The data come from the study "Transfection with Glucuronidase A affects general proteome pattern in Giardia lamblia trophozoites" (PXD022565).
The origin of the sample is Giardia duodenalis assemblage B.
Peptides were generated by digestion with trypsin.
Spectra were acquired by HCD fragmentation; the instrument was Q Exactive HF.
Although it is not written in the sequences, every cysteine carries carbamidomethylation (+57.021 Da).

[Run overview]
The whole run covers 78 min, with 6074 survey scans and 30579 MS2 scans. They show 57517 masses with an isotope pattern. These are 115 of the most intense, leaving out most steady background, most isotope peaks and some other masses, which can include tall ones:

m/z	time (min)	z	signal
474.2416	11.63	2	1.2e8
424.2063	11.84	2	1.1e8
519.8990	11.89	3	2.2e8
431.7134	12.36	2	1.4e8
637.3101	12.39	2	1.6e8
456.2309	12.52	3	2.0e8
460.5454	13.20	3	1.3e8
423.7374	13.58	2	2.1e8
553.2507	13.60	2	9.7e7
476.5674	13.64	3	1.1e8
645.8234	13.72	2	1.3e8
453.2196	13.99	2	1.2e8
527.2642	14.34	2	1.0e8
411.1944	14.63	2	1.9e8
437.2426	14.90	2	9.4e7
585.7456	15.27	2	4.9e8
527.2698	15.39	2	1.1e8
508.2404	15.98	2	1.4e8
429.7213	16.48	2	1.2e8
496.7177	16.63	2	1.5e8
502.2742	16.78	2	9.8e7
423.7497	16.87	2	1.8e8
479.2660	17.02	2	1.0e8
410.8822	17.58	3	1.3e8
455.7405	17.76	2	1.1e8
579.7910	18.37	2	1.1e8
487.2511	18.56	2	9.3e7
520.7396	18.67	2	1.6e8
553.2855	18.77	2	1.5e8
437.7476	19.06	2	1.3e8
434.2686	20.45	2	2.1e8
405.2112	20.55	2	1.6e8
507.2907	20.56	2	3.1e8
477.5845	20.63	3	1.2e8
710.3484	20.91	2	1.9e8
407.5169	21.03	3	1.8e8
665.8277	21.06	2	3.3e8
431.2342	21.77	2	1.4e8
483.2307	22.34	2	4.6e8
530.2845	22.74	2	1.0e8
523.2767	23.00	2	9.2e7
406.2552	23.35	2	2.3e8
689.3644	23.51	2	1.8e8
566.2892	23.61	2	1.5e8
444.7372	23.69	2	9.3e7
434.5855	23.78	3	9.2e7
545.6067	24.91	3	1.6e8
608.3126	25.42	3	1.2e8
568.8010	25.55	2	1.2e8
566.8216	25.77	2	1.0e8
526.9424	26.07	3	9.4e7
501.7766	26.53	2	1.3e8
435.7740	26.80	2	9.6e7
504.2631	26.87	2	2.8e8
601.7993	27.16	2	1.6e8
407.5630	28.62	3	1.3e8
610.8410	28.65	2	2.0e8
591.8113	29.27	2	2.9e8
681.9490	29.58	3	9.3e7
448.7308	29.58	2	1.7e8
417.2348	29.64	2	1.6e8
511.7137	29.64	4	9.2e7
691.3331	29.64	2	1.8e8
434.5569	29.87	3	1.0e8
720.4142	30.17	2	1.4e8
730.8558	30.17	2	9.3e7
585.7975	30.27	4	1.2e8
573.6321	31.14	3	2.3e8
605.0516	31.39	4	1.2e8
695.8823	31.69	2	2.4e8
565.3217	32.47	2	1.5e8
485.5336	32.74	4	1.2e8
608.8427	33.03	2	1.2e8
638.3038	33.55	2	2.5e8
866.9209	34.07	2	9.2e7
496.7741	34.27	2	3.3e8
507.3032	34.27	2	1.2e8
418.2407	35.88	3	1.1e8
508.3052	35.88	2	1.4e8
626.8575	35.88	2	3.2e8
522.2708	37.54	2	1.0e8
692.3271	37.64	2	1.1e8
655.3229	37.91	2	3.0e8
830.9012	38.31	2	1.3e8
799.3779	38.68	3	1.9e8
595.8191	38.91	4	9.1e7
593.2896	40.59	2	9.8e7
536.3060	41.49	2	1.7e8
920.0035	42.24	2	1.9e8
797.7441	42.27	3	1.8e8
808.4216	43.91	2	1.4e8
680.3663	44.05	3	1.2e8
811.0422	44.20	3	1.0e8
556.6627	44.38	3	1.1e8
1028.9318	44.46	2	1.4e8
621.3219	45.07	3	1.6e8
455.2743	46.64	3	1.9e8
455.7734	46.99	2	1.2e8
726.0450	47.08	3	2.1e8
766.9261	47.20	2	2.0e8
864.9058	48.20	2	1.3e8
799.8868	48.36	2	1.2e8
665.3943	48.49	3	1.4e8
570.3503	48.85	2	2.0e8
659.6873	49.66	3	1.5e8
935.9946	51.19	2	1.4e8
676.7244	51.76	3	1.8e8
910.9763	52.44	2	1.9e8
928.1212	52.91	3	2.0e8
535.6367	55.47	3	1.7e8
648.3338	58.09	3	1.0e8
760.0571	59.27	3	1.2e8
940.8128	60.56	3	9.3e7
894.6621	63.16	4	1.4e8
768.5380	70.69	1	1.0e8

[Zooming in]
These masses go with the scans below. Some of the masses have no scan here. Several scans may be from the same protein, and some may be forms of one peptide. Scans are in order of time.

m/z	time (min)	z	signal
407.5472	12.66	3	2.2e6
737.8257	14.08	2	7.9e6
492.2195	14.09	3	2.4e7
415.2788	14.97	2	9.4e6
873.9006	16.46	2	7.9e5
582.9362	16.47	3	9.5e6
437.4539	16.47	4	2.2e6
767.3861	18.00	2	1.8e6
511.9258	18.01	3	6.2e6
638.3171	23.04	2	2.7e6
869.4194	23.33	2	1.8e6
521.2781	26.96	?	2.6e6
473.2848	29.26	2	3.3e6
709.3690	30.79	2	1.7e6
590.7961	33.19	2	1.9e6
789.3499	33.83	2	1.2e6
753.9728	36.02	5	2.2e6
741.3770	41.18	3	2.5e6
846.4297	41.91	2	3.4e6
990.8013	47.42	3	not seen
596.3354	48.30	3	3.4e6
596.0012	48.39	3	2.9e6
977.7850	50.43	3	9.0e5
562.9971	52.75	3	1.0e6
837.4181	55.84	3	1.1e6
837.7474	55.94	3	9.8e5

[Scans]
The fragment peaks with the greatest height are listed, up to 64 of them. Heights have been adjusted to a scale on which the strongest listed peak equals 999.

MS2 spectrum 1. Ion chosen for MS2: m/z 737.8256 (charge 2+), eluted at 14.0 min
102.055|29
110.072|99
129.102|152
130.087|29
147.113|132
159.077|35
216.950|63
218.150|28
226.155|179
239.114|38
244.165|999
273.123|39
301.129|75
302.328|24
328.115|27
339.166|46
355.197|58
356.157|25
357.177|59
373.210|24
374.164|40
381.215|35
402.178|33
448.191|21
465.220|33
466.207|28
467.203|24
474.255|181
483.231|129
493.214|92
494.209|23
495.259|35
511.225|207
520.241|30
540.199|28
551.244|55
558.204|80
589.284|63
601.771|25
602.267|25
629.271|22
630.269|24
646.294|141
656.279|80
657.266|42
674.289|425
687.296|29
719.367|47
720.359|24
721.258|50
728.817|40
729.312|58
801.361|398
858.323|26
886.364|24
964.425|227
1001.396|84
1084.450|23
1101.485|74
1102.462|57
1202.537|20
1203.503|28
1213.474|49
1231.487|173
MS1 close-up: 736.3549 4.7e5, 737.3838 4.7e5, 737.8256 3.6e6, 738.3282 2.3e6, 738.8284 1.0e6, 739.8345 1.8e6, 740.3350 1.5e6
Fragment matches: y2 = 244.165 | b6 = 674.289 | y7 = 801.361 | y8 = 964.425 | b5 = 511.225 | y4 = 474.255 | y2-H2O = 226.155 | b11 = 1231.487 | y1-H2O = 129.102 | a6 = 646.294 | y1 = 147.113 | a5 = 483.231 | imm(H) = 110.072 | b5-H2O = 493.214 | b9 = 1001.396 | b6-H2O = 656.279 | int(PDDTE) = 558.204 | int(HY) = 301.129 | y9 = 1101.485 | y5 = 589.284 | precursor-NH3++ = 729.312 | y3-H2O = 355.197 | y9++ = 551.244 | b11-H2O = 1213.474 | b6-NH3 = 657.266 | precursor-H2O++ = 728.817 | b4 = 374.164 | b3 = 273.123 | int(TH) = 239.114 | b2 = 159.077 | int(THY) = 402.178 | imm(E) = 102.055 | y1-NH3 = 130.087 | y12++ = 687.296 | int(PDD) = 328.115 | b4-H2O = 356.157 | y10++ = 601.771 | b8 = 886.364 | y3 = 373.210 | y10 = 1202.537
Match: TGNTHYPDDTEPK 0.99

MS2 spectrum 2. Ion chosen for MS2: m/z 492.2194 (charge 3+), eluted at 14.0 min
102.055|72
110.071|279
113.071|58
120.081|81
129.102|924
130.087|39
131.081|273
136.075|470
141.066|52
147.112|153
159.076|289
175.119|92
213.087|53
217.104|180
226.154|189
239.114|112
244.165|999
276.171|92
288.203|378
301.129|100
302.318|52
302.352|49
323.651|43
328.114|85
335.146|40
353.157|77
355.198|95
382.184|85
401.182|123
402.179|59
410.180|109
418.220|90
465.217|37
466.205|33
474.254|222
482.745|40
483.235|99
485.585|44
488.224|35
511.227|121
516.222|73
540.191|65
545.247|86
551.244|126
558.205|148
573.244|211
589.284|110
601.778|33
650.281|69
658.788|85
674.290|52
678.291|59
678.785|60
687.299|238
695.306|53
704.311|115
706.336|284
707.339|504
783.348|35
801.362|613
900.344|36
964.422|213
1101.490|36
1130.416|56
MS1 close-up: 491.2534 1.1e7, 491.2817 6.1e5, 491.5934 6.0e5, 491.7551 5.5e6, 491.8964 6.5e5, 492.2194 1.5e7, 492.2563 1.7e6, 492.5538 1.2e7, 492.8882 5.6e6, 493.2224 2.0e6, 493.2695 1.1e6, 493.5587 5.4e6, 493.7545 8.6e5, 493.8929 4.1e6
The same neutral mass as scan 1, in a different charge state and at about the same time. Shared peaks include scan 1's y4, y5, y7, y8, y9, y9++, y10++ and y12++.
Fragment matches: y2 = 244.165 | y1-H2O = 129.102 | y7 = 801.362 | imm(Y) = 136.075 | b2 = 159.076 | imm(H) = 110.071 | a2 = 131.081 | y12++ = 687.299 | y4 = 474.254 | y8 = 964.422 | y2-H2O = 226.154 | y1 = 147.112 | int(PDDTE) = 558.205 | y9++ = 551.244 | y7++ = 401.182 | b5 = 511.227 | y6 = 704.311 | int(TH) = 239.114 | y5 = 589.284 | int(GNTH) = 410.180 | int(HY) = 301.129 | y3-H2O = 355.198 | y11++ = 658.788 | int(PDD) = 328.114 | int(NTH) = 353.157 | int(NTHY) = 516.222 | imm(E) = 102.055 | y11-NH3++ = 650.281 | y12-NH3++ = 678.785 | y12-H2O++ = 678.291 | int(THY) = 402.179 | int(PD) = 213.087 | b6 = 674.290 | b2-H2O = 141.066 | int(NTH-H2O) = 335.146 | y1-NH3 = 130.087 | y9 = 1101.490 | y7-H2O = 783.348 | y10++ = 601.778
Match: TGNTHYPDDTEPK 0.99

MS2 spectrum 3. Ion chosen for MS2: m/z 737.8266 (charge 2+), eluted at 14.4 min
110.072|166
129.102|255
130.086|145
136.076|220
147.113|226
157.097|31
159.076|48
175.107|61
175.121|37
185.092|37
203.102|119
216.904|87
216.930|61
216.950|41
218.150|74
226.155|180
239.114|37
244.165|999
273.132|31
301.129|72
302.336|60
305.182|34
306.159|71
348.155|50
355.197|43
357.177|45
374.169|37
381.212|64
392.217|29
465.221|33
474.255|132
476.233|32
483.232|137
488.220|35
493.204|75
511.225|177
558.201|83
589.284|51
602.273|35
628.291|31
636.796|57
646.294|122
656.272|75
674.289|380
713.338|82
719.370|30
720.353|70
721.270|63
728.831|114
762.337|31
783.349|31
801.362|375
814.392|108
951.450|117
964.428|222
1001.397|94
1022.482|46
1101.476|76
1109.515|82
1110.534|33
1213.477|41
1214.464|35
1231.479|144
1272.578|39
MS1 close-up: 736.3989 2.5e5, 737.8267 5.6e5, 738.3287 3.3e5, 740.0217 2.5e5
Same precursor as scan 1 and at about the same time. The peaks in common include that scan's b11, y1, y2, y4, y5, y7, y8 and y9.
Fragment matches: y2 = 244.165 | b6 = 674.289 | y7 = 801.362 | y1-H2O = 129.102 | y1 = 147.113 | y8 = 964.428 | imm(Y) = 136.076 | y2-H2O = 226.155 | b5 = 511.225 | imm(H) = 110.072 | y1-NH3 = 130.086 | b11 = 1231.479 | a5 = 483.232 | y4 = 474.255 | a6 = 646.294 | b9 = 1001.397 | int(PDDTE) = 558.201 | y9 = 1101.476 | b6-H2O = 656.272 | int(HY) = 301.129 | y5 = 589.284 | b2 = 159.076 | y3-H2O = 355.197 | b11-H2O = 1213.477 | b4 = 374.169 | int(TH) = 239.114 | b11-NH3 = 1214.464 | y7-H2O = 783.349
Match: TGNTHYPDDTEPK 0.99

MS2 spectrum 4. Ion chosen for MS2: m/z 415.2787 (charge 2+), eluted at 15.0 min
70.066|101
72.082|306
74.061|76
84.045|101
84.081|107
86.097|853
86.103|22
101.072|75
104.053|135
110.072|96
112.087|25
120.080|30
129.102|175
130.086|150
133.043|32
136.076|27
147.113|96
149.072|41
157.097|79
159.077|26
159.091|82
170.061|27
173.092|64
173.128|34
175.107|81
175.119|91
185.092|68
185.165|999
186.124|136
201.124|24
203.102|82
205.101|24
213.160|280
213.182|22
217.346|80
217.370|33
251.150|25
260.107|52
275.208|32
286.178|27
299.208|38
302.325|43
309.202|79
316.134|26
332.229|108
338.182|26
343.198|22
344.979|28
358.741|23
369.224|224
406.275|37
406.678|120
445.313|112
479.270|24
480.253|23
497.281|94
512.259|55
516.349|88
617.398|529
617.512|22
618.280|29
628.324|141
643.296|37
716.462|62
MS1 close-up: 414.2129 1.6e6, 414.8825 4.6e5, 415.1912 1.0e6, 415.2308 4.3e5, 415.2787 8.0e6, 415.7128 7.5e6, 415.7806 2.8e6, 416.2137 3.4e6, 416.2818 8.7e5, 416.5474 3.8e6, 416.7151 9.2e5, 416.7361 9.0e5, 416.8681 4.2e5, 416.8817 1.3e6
Fragment matches: a2 = 185.165 | imm(L/I) = 86.097 | y6 = 617.398 | imm(V) = 72.082 | b2 = 213.160 | y1-H2O = 129.102 | y1-NH3 = 130.086 | int(GK) = 186.124 | y4 = 445.313 | y3 = 332.229 | imm(K-NH3) = 84.081 | y1 = 147.113 | y5 = 516.349 | y6++ = 309.202 | imm(T) = 74.061 | int(TA) = 173.092 | y7 = 716.462 | int(IGK) = 299.208 | precursor-H2O++ = 406.275 | int(VT-CO) = 173.128 | y2 = 275.208 | int(TAI) = 286.178 | int(VT) = 201.124 | y7++ = 358.741 | int(TAIG) = 343.198
Match: LVTAIGKK 0.99

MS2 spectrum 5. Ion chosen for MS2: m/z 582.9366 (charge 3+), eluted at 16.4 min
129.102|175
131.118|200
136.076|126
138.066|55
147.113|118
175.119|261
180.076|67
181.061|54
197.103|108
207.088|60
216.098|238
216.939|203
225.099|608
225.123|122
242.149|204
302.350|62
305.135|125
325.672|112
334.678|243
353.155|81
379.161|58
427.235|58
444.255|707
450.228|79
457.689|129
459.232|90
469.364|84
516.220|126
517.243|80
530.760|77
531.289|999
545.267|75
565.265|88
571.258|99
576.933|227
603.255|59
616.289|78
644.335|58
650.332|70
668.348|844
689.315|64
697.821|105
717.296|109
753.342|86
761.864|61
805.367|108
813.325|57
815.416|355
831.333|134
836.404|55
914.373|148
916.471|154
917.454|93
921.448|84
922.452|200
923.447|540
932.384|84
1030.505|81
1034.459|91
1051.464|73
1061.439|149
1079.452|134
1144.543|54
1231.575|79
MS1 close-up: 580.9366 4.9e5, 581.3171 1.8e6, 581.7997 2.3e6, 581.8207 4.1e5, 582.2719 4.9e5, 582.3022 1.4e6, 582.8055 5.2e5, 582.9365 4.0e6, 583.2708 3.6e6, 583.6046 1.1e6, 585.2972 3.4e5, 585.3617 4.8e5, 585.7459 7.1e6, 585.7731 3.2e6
Fragment matches: y5 = 531.289 | y6 = 668.348 | y4 = 444.255 | b2 = 225.099 | y7 = 815.416 | y1 = 175.119 | y6++ = 334.678 | int(SQ) = 216.098 | precursor-H2O+++ = 576.933 | y8 = 916.471 | b9-H2O = 1061.439 | b8-H2O = 914.373 | b7 = 831.333 | b9 = 1079.452 | b8-H2O++ = 457.689 | imm(Y) = 136.076 | b4 = 516.220 | y6-H2O++ = 325.672 | b6 = 717.296 | a2 = 197.103 | y14++ = 805.367 | y12++ = 697.821 | y13-NH3++ = 753.342 | b8 = 932.384 | b3 = 353.155 | y9 = 1030.505 | y11 = 1231.575 | y8-NH3++ = 450.228 | y11++ = 616.289 | a9 = 1051.464 | y6-H2O = 650.332 | y12-NH3++ = 689.315 | y13++ = 761.864 | b2-H2O = 207.088 | b5 = 603.255 | int(SQY) = 379.161 | y4-NH3 = 427.235 | b7-H2O = 813.325 | y10 = 1144.543
Match: HSQYSNNTFHSPTAR 0.99

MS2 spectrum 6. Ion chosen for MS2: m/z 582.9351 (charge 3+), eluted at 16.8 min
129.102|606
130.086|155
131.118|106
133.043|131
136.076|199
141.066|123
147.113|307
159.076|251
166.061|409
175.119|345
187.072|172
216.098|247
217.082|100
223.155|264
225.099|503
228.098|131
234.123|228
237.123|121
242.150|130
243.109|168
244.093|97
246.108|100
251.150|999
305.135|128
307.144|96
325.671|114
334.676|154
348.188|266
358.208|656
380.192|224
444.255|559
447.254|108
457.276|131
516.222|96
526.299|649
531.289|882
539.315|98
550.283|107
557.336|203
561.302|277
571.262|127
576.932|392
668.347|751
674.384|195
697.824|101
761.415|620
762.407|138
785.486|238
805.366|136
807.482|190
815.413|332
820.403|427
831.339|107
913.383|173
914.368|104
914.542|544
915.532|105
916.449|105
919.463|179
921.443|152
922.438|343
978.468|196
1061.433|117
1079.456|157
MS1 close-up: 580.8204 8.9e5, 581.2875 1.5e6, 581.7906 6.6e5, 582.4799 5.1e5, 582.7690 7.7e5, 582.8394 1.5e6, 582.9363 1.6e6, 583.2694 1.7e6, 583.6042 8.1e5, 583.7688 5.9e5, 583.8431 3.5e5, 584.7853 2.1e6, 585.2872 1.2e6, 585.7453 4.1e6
The same precursor as scan 5 and at about the same time. The peaks in common include scan 5's y1, y4, y5, y6, y6++, y7, y12++ and y14++.
Fragment matches: y5 = 531.289 | y6 = 668.347 | y4 = 444.255 | b2 = 225.099 | precursor-H2O+++ = 576.932 | y1 = 175.119 | y7 = 815.413 | imm(Y) = 136.076 | b9 = 1079.456 | y6++ = 334.676 | y14++ = 805.366 | b9-H2O = 1061.433 | y6-H2O++ = 325.671 | b7 = 831.339 | y8 = 916.449 | b8-H2O = 914.368 | y12++ = 697.824 | b4 = 516.222
Match: HSQYSNNTFHSPTAR 0.99

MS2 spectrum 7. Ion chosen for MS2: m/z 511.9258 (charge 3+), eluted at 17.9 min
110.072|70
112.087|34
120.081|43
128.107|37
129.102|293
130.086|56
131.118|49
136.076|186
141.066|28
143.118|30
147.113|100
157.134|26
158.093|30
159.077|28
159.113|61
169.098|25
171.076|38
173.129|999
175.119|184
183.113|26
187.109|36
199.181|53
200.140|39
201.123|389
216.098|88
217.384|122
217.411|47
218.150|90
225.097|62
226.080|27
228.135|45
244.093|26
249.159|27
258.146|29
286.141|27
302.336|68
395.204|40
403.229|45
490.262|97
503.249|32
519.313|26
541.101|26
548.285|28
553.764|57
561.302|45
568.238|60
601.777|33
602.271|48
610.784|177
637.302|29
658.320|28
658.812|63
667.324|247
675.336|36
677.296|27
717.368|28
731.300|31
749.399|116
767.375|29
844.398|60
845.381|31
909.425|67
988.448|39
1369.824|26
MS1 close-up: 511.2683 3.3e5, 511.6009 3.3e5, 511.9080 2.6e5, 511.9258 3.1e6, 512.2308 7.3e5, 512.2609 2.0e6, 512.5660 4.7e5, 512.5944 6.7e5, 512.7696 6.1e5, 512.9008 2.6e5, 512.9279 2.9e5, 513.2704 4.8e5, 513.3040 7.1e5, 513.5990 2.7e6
Fragment matches: a2 = 173.129 | b2 = 201.123 | y11++ = 667.324 | y1 = 175.119 | y10++ = 610.784 | int(NT) = 216.098 | y11-NH3++ = 658.812 | y9++ = 553.764 | y10-NH3++ = 602.271 | int(LN) = 228.135 | y6++ = 395.204 | int(LN-CO) = 200.140 | y8-NH3 = 988.448 | imm(R-NH3) = 112.087 | y10-H2O++ = 601.777 | y1-NH3 = 158.093 | y11-H2O++ = 658.320 | b2-H2O = 183.113 | int(EN) = 244.093
Match: SLLNTSEQENSRR 0.99
Apparently also in the isolation window: SHVDEYENASVER (3+, m/z 512.23): b2 = 225.097 | y3 = 403.229 | y4 = 490.262 | y5 = 561.302 | b5 = 568.238 | b6 = 731.300

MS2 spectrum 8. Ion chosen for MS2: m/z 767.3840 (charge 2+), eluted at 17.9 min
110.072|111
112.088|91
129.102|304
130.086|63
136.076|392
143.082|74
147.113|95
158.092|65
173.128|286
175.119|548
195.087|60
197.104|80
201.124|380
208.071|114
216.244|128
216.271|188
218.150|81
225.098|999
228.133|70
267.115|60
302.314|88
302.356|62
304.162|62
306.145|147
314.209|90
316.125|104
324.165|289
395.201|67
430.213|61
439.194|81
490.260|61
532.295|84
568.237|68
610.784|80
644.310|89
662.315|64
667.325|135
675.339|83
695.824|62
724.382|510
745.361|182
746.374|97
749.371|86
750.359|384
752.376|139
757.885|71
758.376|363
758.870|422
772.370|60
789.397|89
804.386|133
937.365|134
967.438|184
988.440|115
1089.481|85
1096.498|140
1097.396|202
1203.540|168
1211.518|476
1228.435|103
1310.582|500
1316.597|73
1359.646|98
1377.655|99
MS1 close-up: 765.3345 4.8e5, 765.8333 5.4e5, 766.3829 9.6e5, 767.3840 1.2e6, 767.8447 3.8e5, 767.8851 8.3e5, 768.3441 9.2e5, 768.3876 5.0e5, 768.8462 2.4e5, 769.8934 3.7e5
The same neutral mass as scan 7, in a different charge state and at about the same time. Recurring here: scan 7's b2, y1, y6++, y10++ and y11++.
Fragment matches: y1 = 175.119 | precursor-NH3++ = 758.870 | b2 = 201.124 | precursor-H2O++ = 758.376 | a2 = 173.128 | b7 = 745.361 | b11 = 1203.540 | y11++ = 667.325 | y8-NH3 = 988.440 | b12 = 1359.646 | imm(R-NH3) = 112.088 | b3 = 314.209 | y6 = 789.397 | y5-NH3 = 644.310 | y9-NH3 = 1089.481 | y4 = 532.295 | y10++ = 610.784 | y6++ = 395.201 | y1-NH3 = 158.092 | y6-NH3 = 772.370
Match: SLLNTSEQENSRR 0.99

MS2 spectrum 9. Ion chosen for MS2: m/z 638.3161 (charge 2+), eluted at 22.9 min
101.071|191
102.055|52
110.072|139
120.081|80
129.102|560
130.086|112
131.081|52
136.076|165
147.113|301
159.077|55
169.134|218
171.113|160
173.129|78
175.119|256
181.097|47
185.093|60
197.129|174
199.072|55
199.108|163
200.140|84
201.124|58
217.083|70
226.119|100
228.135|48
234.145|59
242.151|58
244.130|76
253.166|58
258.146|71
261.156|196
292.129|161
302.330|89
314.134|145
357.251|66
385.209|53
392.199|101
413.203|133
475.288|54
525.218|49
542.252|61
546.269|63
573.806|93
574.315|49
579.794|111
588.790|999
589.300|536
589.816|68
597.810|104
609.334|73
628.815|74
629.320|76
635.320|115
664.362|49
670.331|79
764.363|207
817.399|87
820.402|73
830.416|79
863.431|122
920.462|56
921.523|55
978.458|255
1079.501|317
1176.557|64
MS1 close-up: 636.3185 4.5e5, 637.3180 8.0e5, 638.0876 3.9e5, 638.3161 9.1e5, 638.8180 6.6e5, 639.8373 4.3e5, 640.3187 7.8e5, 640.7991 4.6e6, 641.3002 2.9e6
Fragment matches: y1-H2O = 129.102 | y9 = 1079.501 | y1 = 147.113 | y8 = 978.458 | a2 = 169.134 | y6 = 764.363 | y2 = 261.156 | b2 = 197.129 | int(PT) = 199.108 | int(PT-CO) = 171.113 | int(PTD) = 314.134 | b4 = 413.203 | y7 = 863.431 | y5 = 635.320 | y1-NH3 = 130.086 | int(IN-CO) = 200.140 | y2-NH3 = 244.130 | int(TD) = 217.083 | y10 = 1176.557 | int(TD-H2O) = 199.072 | y4 = 475.288 | a4 = 385.209 | imm(E) = 102.055 | int(IN) = 228.135 | int(PT-H2O) = 181.097
Match: VPTDVECTINK 0.99

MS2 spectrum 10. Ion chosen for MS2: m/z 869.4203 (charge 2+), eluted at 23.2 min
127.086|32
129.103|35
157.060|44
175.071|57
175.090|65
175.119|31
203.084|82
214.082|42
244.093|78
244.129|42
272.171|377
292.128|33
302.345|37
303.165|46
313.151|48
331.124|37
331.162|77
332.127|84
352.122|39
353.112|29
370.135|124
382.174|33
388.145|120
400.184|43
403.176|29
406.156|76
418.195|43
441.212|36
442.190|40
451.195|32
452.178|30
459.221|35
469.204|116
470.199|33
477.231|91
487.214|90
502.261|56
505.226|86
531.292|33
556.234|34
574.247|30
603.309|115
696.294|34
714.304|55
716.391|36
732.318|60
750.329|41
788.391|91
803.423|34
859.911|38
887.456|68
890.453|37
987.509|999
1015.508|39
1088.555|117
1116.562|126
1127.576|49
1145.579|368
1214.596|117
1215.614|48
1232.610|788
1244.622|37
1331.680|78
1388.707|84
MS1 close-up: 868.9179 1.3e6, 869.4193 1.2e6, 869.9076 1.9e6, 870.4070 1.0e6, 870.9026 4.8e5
Fragment matches: y9 = 987.509 | y12 = 1232.610 | y2 = 272.171 | y11 = 1145.579 | b5-H2O = 388.145 | y10 = 1088.555 | y12-H2O = 1214.596 | y5 = 603.309 | a6 = 477.231 | b6-H2O = 487.214 | b6 = 505.226 | y14 = 1388.707 | y13 = 1331.680 | b3-H2O = 244.093 | int(SSGV) = 331.162 | b5 = 406.156 | b9-H2O = 732.318 | b2 = 175.071 | y4 = 502.261 | y11-H2O = 1127.576 | b2-H2O = 157.060 | int(SGV) = 244.129 | b9 = 750.329 | precursor-H2O++ = 859.911 | b4-H2O = 331.124 | y8 = 890.453 | y6 = 716.391 | y7 = 803.423 | y1 = 175.119 | b7-H2O = 574.247
Match: SSSSGVSGTPSSLTTEPR as its M+1 isotope 0.99

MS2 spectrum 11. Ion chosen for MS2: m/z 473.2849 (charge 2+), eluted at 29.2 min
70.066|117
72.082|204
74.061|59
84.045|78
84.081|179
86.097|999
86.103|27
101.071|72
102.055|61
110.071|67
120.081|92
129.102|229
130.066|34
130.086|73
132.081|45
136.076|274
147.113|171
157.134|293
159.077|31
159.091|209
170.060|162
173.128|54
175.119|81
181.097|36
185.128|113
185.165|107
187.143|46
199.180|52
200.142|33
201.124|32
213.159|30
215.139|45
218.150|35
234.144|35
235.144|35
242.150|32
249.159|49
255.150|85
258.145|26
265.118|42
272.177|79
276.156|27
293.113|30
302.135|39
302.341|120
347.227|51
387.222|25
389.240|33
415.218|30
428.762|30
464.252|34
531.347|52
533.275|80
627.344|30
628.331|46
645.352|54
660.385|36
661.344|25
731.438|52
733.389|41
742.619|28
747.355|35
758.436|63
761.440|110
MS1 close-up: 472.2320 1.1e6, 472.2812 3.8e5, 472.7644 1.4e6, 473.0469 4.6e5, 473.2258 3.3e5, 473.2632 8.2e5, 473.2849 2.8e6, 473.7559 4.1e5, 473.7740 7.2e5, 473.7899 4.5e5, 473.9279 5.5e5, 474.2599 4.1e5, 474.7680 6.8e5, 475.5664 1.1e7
Fragment matches: imm(L/I) = 86.097 | a2 = 157.134 | y1-H2O = 129.102 | imm(K-NH3) = 84.081 | y1 = 147.113 | b2 = 185.128 | y7 = 761.440 | imm(E-H2O) = 84.045 | y1-NH3 = 130.086 | imm(E) = 102.055 | imm(T) = 74.061 | y5 = 531.347 | y3 = 347.227 | int(TEA) = 302.135 | y6 = 660.385 | y2 = 234.144 | b4 = 415.218 | y8-H2O++ = 428.762 | a4 = 387.222
Match: ALTEAILSK 0.99

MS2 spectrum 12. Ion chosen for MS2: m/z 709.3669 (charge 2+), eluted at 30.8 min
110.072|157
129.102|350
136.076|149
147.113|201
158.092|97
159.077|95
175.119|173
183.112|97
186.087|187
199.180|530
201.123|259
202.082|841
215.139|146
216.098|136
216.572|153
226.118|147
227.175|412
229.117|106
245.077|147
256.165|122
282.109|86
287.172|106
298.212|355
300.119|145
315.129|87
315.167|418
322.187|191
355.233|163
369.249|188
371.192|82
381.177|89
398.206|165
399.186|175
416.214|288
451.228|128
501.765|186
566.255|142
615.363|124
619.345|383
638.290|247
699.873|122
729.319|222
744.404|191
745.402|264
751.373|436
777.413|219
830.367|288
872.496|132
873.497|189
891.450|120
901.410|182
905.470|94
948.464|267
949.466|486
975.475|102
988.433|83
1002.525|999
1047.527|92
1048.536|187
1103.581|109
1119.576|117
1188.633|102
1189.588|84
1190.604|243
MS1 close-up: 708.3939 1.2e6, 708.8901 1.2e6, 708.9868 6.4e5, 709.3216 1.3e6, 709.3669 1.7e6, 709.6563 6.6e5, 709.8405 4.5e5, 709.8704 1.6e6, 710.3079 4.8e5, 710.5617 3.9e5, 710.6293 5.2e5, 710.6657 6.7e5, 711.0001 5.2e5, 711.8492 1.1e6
Fragment matches: y9 = 1002.525 | b2 = 202.082 | b3 = 315.167 | y5 = 619.345 | y1-H2O = 129.102 | b4 = 416.214 | y7 = 777.413 | y1 = 147.113 | y9++ = 501.765 | b4-NH3 = 399.186 | b4-H2O = 398.206 | y10 = 1103.581 | a3 = 287.172 | y8 = 905.470
Match: SNLTPQSAPFVEK 0.99
Apparently also in the isolation window: IIAAVGGTTDADLAK (2+, m/z 708.39): b2 = 227.175 | b3 = 298.212 | b4 = 369.249 | y10 = 948.464 | y11 = 1047.527

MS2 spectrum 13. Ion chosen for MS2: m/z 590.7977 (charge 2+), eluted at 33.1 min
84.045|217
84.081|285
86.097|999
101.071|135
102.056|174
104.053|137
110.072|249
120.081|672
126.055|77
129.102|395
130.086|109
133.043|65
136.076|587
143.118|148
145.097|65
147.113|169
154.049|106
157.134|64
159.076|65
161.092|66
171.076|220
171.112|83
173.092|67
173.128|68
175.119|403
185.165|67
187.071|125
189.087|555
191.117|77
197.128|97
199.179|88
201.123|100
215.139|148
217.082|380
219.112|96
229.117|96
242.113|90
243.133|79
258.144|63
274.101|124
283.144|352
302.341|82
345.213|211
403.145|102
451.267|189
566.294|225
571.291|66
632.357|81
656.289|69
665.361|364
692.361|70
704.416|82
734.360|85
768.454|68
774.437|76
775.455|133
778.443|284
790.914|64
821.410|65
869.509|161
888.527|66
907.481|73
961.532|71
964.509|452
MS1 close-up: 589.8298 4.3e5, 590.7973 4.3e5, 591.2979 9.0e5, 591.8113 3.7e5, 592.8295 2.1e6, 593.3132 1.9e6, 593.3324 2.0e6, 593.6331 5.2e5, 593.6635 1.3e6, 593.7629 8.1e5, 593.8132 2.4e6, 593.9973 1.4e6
Fragment matches: imm(L/I) = 86.097 | imm(Y) = 136.076 | a2 = 189.087 | y8 = 964.509 | y1 = 175.119 | b2 = 217.082 | y5 = 665.361 | y6 = 778.443 | y4 = 566.294 | imm(E-H2O) = 84.045 | y3 = 451.267 | imm(E) = 102.056 | int(EI-CO) = 215.139 | int(EG) = 187.071 | b3 = 274.101 | b4 = 403.145 | int(DL-CO) = 201.123 | int(DL) = 229.117 | int(EI) = 243.133 | y7 = 907.481 | int(EG-CO) = 159.076
Match: SEGEIVDLYR 0.99

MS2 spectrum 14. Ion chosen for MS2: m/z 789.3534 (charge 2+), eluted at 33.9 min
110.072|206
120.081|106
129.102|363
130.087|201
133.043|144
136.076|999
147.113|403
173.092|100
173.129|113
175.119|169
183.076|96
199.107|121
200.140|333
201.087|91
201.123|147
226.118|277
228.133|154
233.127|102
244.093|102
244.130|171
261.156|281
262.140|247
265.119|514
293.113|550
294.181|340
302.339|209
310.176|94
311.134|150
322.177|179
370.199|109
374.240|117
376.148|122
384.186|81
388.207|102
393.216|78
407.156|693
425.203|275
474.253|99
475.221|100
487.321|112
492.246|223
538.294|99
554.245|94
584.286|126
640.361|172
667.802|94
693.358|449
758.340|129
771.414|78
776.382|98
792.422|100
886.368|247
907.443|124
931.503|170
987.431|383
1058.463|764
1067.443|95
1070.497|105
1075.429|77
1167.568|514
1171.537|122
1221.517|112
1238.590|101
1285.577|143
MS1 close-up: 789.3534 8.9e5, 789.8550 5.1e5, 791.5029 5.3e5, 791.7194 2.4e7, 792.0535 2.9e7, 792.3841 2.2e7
Fragment matches: imm(Y) = 136.076 | y9 = 1058.463 | b3 = 407.156 | b2 = 293.113 | a2 = 265.119 | y1 = 147.113 | y8 = 987.431 | y1-H2O = 129.102 | int(NI-CO) = 200.140 | y3 = 425.203 | y2 = 262.140 | y7 = 886.368 | y1-NH3 = 130.087 | y2-H2O = 244.130 | int(NI) = 228.133 | imm(C(cam)) = 133.043 | y11 = 1285.577 | y10 = 1171.537 | int(EN) = 244.093 | int(AT) = 173.092 | y4 = 538.294
Match: YENIATGCMLYDK 0.99

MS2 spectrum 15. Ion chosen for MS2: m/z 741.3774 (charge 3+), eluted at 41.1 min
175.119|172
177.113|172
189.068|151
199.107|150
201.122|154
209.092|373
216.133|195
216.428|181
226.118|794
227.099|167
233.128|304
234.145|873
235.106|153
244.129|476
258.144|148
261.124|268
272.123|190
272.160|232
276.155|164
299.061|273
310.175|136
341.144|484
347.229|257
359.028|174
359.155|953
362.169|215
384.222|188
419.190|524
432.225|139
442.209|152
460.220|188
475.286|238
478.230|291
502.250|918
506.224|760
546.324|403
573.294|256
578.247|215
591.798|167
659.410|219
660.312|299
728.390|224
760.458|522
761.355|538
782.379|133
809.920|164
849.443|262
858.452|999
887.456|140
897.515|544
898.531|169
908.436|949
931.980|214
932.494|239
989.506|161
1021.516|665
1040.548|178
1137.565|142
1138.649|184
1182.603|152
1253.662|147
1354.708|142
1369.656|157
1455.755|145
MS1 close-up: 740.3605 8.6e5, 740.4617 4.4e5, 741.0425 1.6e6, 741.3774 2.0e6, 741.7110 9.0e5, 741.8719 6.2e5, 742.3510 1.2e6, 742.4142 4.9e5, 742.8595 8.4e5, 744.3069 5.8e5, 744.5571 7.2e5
Fragment matches: y16++ = 858.452 | b3 = 359.155 | y2 = 234.145 | b2-H2O = 226.118 | b4 = 506.224 | y9 = 897.515 | y8 = 760.458 | b3-H2O = 341.144 | b2 = 244.129 | y6 = 546.324 | int(PY-CO) = 233.128 | a4 = 478.230 | int(PY) = 261.124 | y16-H2O++ = 849.443 | y3 = 347.229 | y5 = 475.286 | int(AIS) = 272.160 | y14++ = 728.390 | y7 = 659.410 | int(PYTTD) = 578.247 | int(PYT) = 362.169 | y17++ = 931.980 | a2 = 216.133 | y11 = 1138.649 | b2-NH3 = 227.099 | y15++ = 809.920 | y18++ = 989.506 | y4-NH3++ = 201.122 | y12 = 1253.662 | y14 = 1455.755 | y13 = 1354.708
Match: DKDFPYTTDQLHTIAGAISK as its M+1 isotope 0.99

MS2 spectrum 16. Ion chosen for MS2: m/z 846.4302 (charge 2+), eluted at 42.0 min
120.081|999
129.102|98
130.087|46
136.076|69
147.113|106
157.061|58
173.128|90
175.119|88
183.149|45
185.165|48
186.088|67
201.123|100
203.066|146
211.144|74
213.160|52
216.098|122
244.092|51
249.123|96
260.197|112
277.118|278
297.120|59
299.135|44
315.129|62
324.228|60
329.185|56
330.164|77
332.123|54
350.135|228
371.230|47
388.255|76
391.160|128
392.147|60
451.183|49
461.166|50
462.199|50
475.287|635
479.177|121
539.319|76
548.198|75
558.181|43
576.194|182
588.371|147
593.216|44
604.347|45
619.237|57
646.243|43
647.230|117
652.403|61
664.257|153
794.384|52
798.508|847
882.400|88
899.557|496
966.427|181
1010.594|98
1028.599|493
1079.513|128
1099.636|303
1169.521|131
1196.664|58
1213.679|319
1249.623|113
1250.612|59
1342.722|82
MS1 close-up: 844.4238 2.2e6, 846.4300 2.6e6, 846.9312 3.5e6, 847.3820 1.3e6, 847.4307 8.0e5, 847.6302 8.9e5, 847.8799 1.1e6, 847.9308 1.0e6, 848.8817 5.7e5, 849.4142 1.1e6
Fragment matches: imm(F) = 120.081 | y7 = 798.508 | y4 = 475.287 | y8 = 899.557 | y9 = 1028.599 | y11 = 1213.679 | y10 = 1099.636 | int(FE) = 277.118 | b3 = 350.135 | b5-NH3 = 576.194 | b6 = 664.257 | y5 = 588.371 | b2 = 203.066 | int(FEN) = 391.160 | int(SQ) = 216.098 | b4 = 479.177 | b6-NH3 = 647.230 | y2 = 260.197 | y1 = 147.113 | int(IS) = 201.123 | y9-H2O = 1010.594 | y1-H2O = 129.102 | int(FE-CO) = 249.123 | int(IS-CO) = 173.128 | y12 = 1342.722 | int(PLISQ) = 539.319 | y3 = 388.255 | int(PL) = 211.144 | int(NA) = 186.088 | int(ENA) = 315.129 | int(PLISQL) = 652.403 | int(DFE) = 392.147 | int(PLI) = 324.228 | int(ENA-H2O) = 297.120 | int(ISQ) = 329.185 | b3-H2O = 332.123 | int(EN) = 244.092 | b4-H2O = 461.166 | int(FENA) = 462.199 | a4 = 451.183 | y3-NH3 = 371.230 | y1-NH3 = 130.087 | int(PL-CO) = 183.149 | b5 = 593.216 | b6-H2O = 646.243
Match: SDFENAETPLISQLK 0.99

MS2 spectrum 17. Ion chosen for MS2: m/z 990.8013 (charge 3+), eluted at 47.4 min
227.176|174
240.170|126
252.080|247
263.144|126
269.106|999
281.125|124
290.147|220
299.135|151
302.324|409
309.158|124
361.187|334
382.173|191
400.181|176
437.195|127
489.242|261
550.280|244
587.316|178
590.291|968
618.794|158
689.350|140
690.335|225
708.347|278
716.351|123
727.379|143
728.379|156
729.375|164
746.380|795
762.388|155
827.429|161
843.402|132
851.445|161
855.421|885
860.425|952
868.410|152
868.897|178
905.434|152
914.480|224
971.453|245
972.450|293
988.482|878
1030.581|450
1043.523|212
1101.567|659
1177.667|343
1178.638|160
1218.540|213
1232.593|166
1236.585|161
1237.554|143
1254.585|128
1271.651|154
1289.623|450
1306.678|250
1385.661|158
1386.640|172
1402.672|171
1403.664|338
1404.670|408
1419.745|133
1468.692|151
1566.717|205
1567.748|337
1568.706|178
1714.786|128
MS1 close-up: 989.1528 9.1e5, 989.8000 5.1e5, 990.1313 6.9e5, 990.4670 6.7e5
Fragment matches: b2 = 269.106 | y5 = 590.291 | y8 = 860.425 | b8 = 855.421 | y9 = 988.482 | y7 = 746.380 | y10 = 1101.567 | y12 = 1289.623 | y13 M+1 = 1404.670 | y13 = 1403.664 | y3 = 361.187 | y9-NH3 M+1 = 972.450 | b7 = 708.347 | y4 = 489.242 | y9-NH3 = 971.453 | b5 = 550.280 | b7-H2O = 690.335 | y2 = 290.147 | y14 = 1566.717 | int(PALSAF) = 587.316 | int(PSNT) = 400.181 | y13-NH3 = 1386.640 | y11 = 1232.593 | b12-H2O = 1236.585 | b12-H2O++ = 618.794 | y13-H2O = 1385.661 | y7-H2O = 728.379 | b16++ = 868.410 | int(PSN) = 299.135 | b12-NH3 = 1237.554 | y6 = 689.350 | y8-NH3 = 843.402 | b12 = 1254.585 | b4 = 437.195 | int(PSN-H2O) = 281.125
Match: MHPALSAFPSNTFYNGMLQNGVTQADR as its M+3 isotope 0.70 / MHPALSAFPSNTFYN[+0.9840]GMLQNGVTQADR as its M+2 isotope 0.30
The 1 Da shift has two readings: isotope or deamidation.

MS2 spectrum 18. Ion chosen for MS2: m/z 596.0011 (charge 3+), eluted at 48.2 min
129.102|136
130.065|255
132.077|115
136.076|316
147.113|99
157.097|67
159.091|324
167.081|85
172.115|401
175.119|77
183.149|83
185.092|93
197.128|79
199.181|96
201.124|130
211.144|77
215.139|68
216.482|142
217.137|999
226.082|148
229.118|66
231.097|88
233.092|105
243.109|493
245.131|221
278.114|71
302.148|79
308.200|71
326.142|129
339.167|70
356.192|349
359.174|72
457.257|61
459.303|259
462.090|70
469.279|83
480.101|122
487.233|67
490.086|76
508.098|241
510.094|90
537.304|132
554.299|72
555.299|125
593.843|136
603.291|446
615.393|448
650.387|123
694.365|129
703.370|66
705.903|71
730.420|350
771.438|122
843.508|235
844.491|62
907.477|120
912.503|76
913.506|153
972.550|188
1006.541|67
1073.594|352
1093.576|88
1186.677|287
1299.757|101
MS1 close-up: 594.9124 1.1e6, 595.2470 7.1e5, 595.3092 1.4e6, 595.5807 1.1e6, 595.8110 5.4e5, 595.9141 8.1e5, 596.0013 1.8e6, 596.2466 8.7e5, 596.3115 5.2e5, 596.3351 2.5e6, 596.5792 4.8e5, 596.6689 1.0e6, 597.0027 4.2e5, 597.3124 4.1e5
Fragment matches: a2 = 217.137 | int(NQ) = 243.109 | y6 = 615.393 | y10 = 1073.594 | y7 = 730.420 | int(LNQ) = 356.192 | y11 = 1186.677 | y4 = 459.303 | y8 = 843.508 | b2 = 245.131 | y9 = 972.550 | y11++ = 593.843 | y1-H2O = 129.102 | y10++ = 537.304 | int(LD-CO) = 201.124 | y12++ = 650.387 | y14++ = 771.438 | y12 = 1299.757 | y1 = 147.113 | int(TE) = 231.097 | int(LNQI) = 469.279 | int(LT-H2O) = 197.128 | b3 = 359.174 | y6++ = 308.200 | y13-NH3++ = 705.903 | int(LT) = 215.139 | int(GV) = 157.097 | b4 = 487.233 | int(LD) = 229.118
Match: MLNQILTELDGVGVRK 0.99

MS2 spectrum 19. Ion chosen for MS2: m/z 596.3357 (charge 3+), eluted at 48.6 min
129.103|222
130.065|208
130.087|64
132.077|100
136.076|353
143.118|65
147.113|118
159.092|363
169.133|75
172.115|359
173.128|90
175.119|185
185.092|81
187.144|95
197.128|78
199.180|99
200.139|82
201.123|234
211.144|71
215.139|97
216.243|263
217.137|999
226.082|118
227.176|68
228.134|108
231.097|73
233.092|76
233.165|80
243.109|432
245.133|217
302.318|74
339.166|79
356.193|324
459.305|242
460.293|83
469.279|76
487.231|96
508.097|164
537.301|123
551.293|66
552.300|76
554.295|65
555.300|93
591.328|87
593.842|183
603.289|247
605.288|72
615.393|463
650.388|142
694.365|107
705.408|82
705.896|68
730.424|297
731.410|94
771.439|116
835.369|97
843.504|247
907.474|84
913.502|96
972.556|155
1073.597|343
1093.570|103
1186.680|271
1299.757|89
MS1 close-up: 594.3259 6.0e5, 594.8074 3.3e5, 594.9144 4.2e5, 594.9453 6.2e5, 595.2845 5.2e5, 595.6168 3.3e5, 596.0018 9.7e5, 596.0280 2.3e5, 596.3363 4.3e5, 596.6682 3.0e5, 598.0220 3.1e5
Fragment matches: a2 = 217.137 | y6 = 615.393 | int(NQ) = 243.109 | y10 = 1073.597 | int(LNQ) = 356.193 | y7 = 730.424 | y11 = 1186.680 | y8 = 843.504 | y4 = 459.305 | y1-H2O = 129.103 | b2 = 245.133 | y11++ = 593.842 | y9 = 972.556 | y12++ = 650.388 | y10++ = 537.301 | y1 = 147.113 | y14++ = 771.439 | int(LN) = 228.134 | int(IL-CO) = 199.180 | int(LT) = 215.139 | b4 = 487.231 | int(LT-CO) = 187.144 | y12 = 1299.757 | int(LN-CO) = 200.139 | y13-H2O++ = 705.408 | int(LT-H2O) = 197.128 | int(LNQI) = 469.279 | int(TE) = 231.097 | int(IL) = 227.176 | y13-NH3++ = 705.896 | y1-NH3 = 130.087
Match: MLNQILTELDGVGVRK as its M+1 isotope 0.99

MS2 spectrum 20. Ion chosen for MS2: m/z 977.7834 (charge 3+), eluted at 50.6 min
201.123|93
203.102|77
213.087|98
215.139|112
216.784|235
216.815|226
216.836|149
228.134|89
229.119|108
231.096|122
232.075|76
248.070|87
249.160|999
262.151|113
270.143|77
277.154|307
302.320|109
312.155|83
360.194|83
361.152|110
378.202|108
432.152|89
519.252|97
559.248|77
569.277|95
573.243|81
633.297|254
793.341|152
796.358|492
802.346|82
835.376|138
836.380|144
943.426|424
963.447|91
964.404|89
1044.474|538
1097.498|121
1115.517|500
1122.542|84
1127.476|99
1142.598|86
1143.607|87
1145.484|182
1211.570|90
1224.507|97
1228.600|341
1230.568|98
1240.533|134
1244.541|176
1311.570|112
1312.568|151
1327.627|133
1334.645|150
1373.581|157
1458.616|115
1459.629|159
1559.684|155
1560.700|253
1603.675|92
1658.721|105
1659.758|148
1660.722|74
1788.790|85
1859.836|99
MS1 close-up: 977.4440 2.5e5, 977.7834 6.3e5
Fragment matches: y8 = 1044.474 | y9 = 1115.517 | y6 = 796.358 | y7 = 943.426 | y10 = 1228.600 | y5 = 633.297 | b11 = 1145.484 | b12 = 1244.541 | b13 = 1373.581 | b15-H2O++ = 793.341 | y14-NH3++ = 835.376 | int(ET) = 231.096 | y9-H2O = 1097.498 | y2 = 262.151 | int(ID) = 229.119 | b11-H2O = 1127.476 | int(ET-H2O) = 213.087 | y4 = 519.252 | int(ID-CO) = 201.123 | b15 = 1603.675 | y10-NH3 = 1211.570 | b10-H2O = 964.404 | b15++ = 802.346 | b11++ = 573.243 | int(ET-CO) = 203.102
Match: GIDAEGHTSNYVETEVLATFYNEQSR as its M+1 isotope 0.90

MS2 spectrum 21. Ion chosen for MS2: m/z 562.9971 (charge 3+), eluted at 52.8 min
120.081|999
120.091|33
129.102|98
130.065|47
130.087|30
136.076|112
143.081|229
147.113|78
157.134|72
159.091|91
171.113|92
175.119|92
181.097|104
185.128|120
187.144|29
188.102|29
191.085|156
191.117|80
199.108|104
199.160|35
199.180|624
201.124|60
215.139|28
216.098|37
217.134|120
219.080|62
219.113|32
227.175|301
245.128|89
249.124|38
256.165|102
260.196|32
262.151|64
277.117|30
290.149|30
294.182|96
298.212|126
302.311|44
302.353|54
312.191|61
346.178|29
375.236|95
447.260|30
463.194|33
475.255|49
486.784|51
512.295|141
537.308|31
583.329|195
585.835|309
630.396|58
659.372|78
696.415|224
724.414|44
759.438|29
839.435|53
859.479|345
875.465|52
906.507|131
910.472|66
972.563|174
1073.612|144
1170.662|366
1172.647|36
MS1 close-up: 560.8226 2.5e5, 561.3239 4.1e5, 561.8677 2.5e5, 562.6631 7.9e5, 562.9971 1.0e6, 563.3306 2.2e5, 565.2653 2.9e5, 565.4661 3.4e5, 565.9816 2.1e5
Fragment matches: imm(F) = 120.081 | a2 = 199.180 | y10 = 1170.662 | y7 = 859.479 | y10++ = 585.835 | b2 = 227.175 | int(AA) = 143.081 | y6 = 696.415 | y5 = 583.329 | y8 = 972.563 | y9 = 1073.612 | y4 = 512.295 | b3 = 298.212 | int(LA) = 185.128 | int(FP-CO) = 217.134 | imm(Y) = 136.076 | int(PT-H2O) = 181.097 | int(PT) = 199.108 | int(LAA) = 256.165 | int(PTL-H2O) = 294.182 | y3 = 375.236 | int(PT-CO) = 171.113 | y1 = 175.119 | int(FP) = 245.128 | int(AF-CO) = 191.117 | y11++ = 659.372 | int(LA-CO) = 157.134 | y2 = 262.151 | int(PTL) = 312.191 | int(LS) = 201.124 | y8++ = 486.784 | int(PTLY) = 475.255 | int(AF) = 219.113 | y9++ = 537.308 | int(AAF) = 290.149 | int(TL-CO) = 187.144 | int(FPT) = 346.178 | int(TL) = 215.139
Match: ILAAFPTLYLAHLSR as its M+1 isotope 0.99
Source protein: Uncharacterized protein (QR46_1023, A0A132NY15)

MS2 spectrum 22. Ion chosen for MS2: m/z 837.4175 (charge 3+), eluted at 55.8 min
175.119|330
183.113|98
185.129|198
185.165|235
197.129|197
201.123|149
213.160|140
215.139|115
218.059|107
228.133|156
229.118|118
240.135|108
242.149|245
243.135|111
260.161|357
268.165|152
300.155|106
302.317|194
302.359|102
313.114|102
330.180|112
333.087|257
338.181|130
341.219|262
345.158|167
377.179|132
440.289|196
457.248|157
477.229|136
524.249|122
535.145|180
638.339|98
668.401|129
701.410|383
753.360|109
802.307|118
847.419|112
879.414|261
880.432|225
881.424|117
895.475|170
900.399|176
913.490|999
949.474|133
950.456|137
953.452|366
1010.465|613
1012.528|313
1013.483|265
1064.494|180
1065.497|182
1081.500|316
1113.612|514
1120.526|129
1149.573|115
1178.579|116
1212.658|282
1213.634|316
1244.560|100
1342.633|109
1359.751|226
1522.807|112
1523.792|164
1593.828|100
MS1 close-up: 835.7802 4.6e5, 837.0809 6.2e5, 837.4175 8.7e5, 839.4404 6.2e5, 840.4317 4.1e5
Fragment matches: y7 = 913.490 | y9 = 1113.612 | y5 = 701.410 | y1 = 175.119 | y10 = 1212.658 | int(CGD) = 333.087 | y11 = 1359.751 | b2 = 185.129 | y15++ = 895.475 | b3 = 345.158 | y7++ = 457.248 | int(PVA) = 268.165 | y12 = 1522.807 | y13 = 1593.828
Match: ALCGDSDPVAYFVTVPDHLYLR as its M+2 isotope 0.99

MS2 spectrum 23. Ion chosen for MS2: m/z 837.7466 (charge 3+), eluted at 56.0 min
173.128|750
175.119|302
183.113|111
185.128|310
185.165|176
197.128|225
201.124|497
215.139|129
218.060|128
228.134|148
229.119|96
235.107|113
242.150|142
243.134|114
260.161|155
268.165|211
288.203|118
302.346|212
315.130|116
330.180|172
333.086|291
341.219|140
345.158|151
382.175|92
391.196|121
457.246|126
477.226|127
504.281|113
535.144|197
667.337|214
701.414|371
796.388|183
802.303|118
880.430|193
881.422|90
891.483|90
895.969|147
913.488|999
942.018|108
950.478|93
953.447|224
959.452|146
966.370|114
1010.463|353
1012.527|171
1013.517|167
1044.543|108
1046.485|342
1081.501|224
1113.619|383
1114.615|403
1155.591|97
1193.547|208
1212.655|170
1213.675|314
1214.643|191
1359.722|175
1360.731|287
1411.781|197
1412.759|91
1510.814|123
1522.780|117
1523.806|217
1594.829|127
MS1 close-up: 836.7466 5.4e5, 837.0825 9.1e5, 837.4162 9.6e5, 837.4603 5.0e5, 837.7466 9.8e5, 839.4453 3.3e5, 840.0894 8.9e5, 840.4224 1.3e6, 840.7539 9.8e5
Fragment matches: y7 = 913.488 | y9 M+1 = 1114.615 | y9 = 1113.619 | y5 = 701.414 | b2 = 185.128 | y1 = 175.119 | int(CGD) = 333.086 | y11 M+1 = 1360.731 | int(PVA) = 268.165 | y11 = 1359.722 | y10 = 1212.655 | b3 = 345.158 | y7++ = 457.246 | y2 = 288.203 | y12 = 1522.780 | int(AYF) = 382.175
Match: ALCGDSDPVAYFVTVPDHLYLR as its M+3 isotope 0.90

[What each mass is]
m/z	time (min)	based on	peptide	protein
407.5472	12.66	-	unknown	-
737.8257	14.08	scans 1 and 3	TGNTHYPDDTEPK	-
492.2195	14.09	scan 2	TGNTHYPDDTEPK	-
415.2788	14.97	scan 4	LVTAIGKK	-
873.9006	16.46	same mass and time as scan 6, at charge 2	HSQYSNNTFHSPTAR	-
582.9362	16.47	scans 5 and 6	HSQYSNNTFHSPTAR	-
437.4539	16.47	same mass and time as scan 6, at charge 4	HSQYSNNTFHSPTAR	-
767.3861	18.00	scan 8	SLLNTSEQENSRR	-
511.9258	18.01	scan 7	SLLNTSEQENSRR	-
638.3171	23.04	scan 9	VPTDVECTINK	-
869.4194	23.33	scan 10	SSSSGVSGTPSSLTTEPR as its M+1 isotope	-
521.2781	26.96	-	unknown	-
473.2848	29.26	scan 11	ALTEAILSK	-
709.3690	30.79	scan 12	SNLTPQSAPFVEK	-
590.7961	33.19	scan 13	SEGEIVDLYR	-
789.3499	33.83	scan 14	YENIATGCMLYDK	-
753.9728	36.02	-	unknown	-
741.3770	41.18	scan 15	DKDFPYTTDQLHTIAGAISK as its M+1 isotope	-
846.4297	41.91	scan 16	SDFENAETPLISQLK	-
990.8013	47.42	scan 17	MHPALSAFPSNTFYNGMLQNGVTQADR as its M+3 isotope (uncertain)	-
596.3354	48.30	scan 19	MLNQILTELDGVGVRK as its M+1 isotope	-
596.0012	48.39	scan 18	MLNQILTELDGVGVRK	-
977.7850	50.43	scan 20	GIDAEGHTSNYVETEVLATFYNEQSR as its M+1 isotope	-
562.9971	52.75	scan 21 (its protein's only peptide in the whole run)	ILAAFPTLYLAHLSR as its M+1 isotope	Uncharacterized protein (A0A132NY15) (rests on one peptide)
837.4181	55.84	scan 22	ALCGDSDPVAYFVTVPDHLYLR as its M+2 isotope	-
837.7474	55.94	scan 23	ALCGDSDPVAYFVTVPDHLYLR as its M+3 isotope	-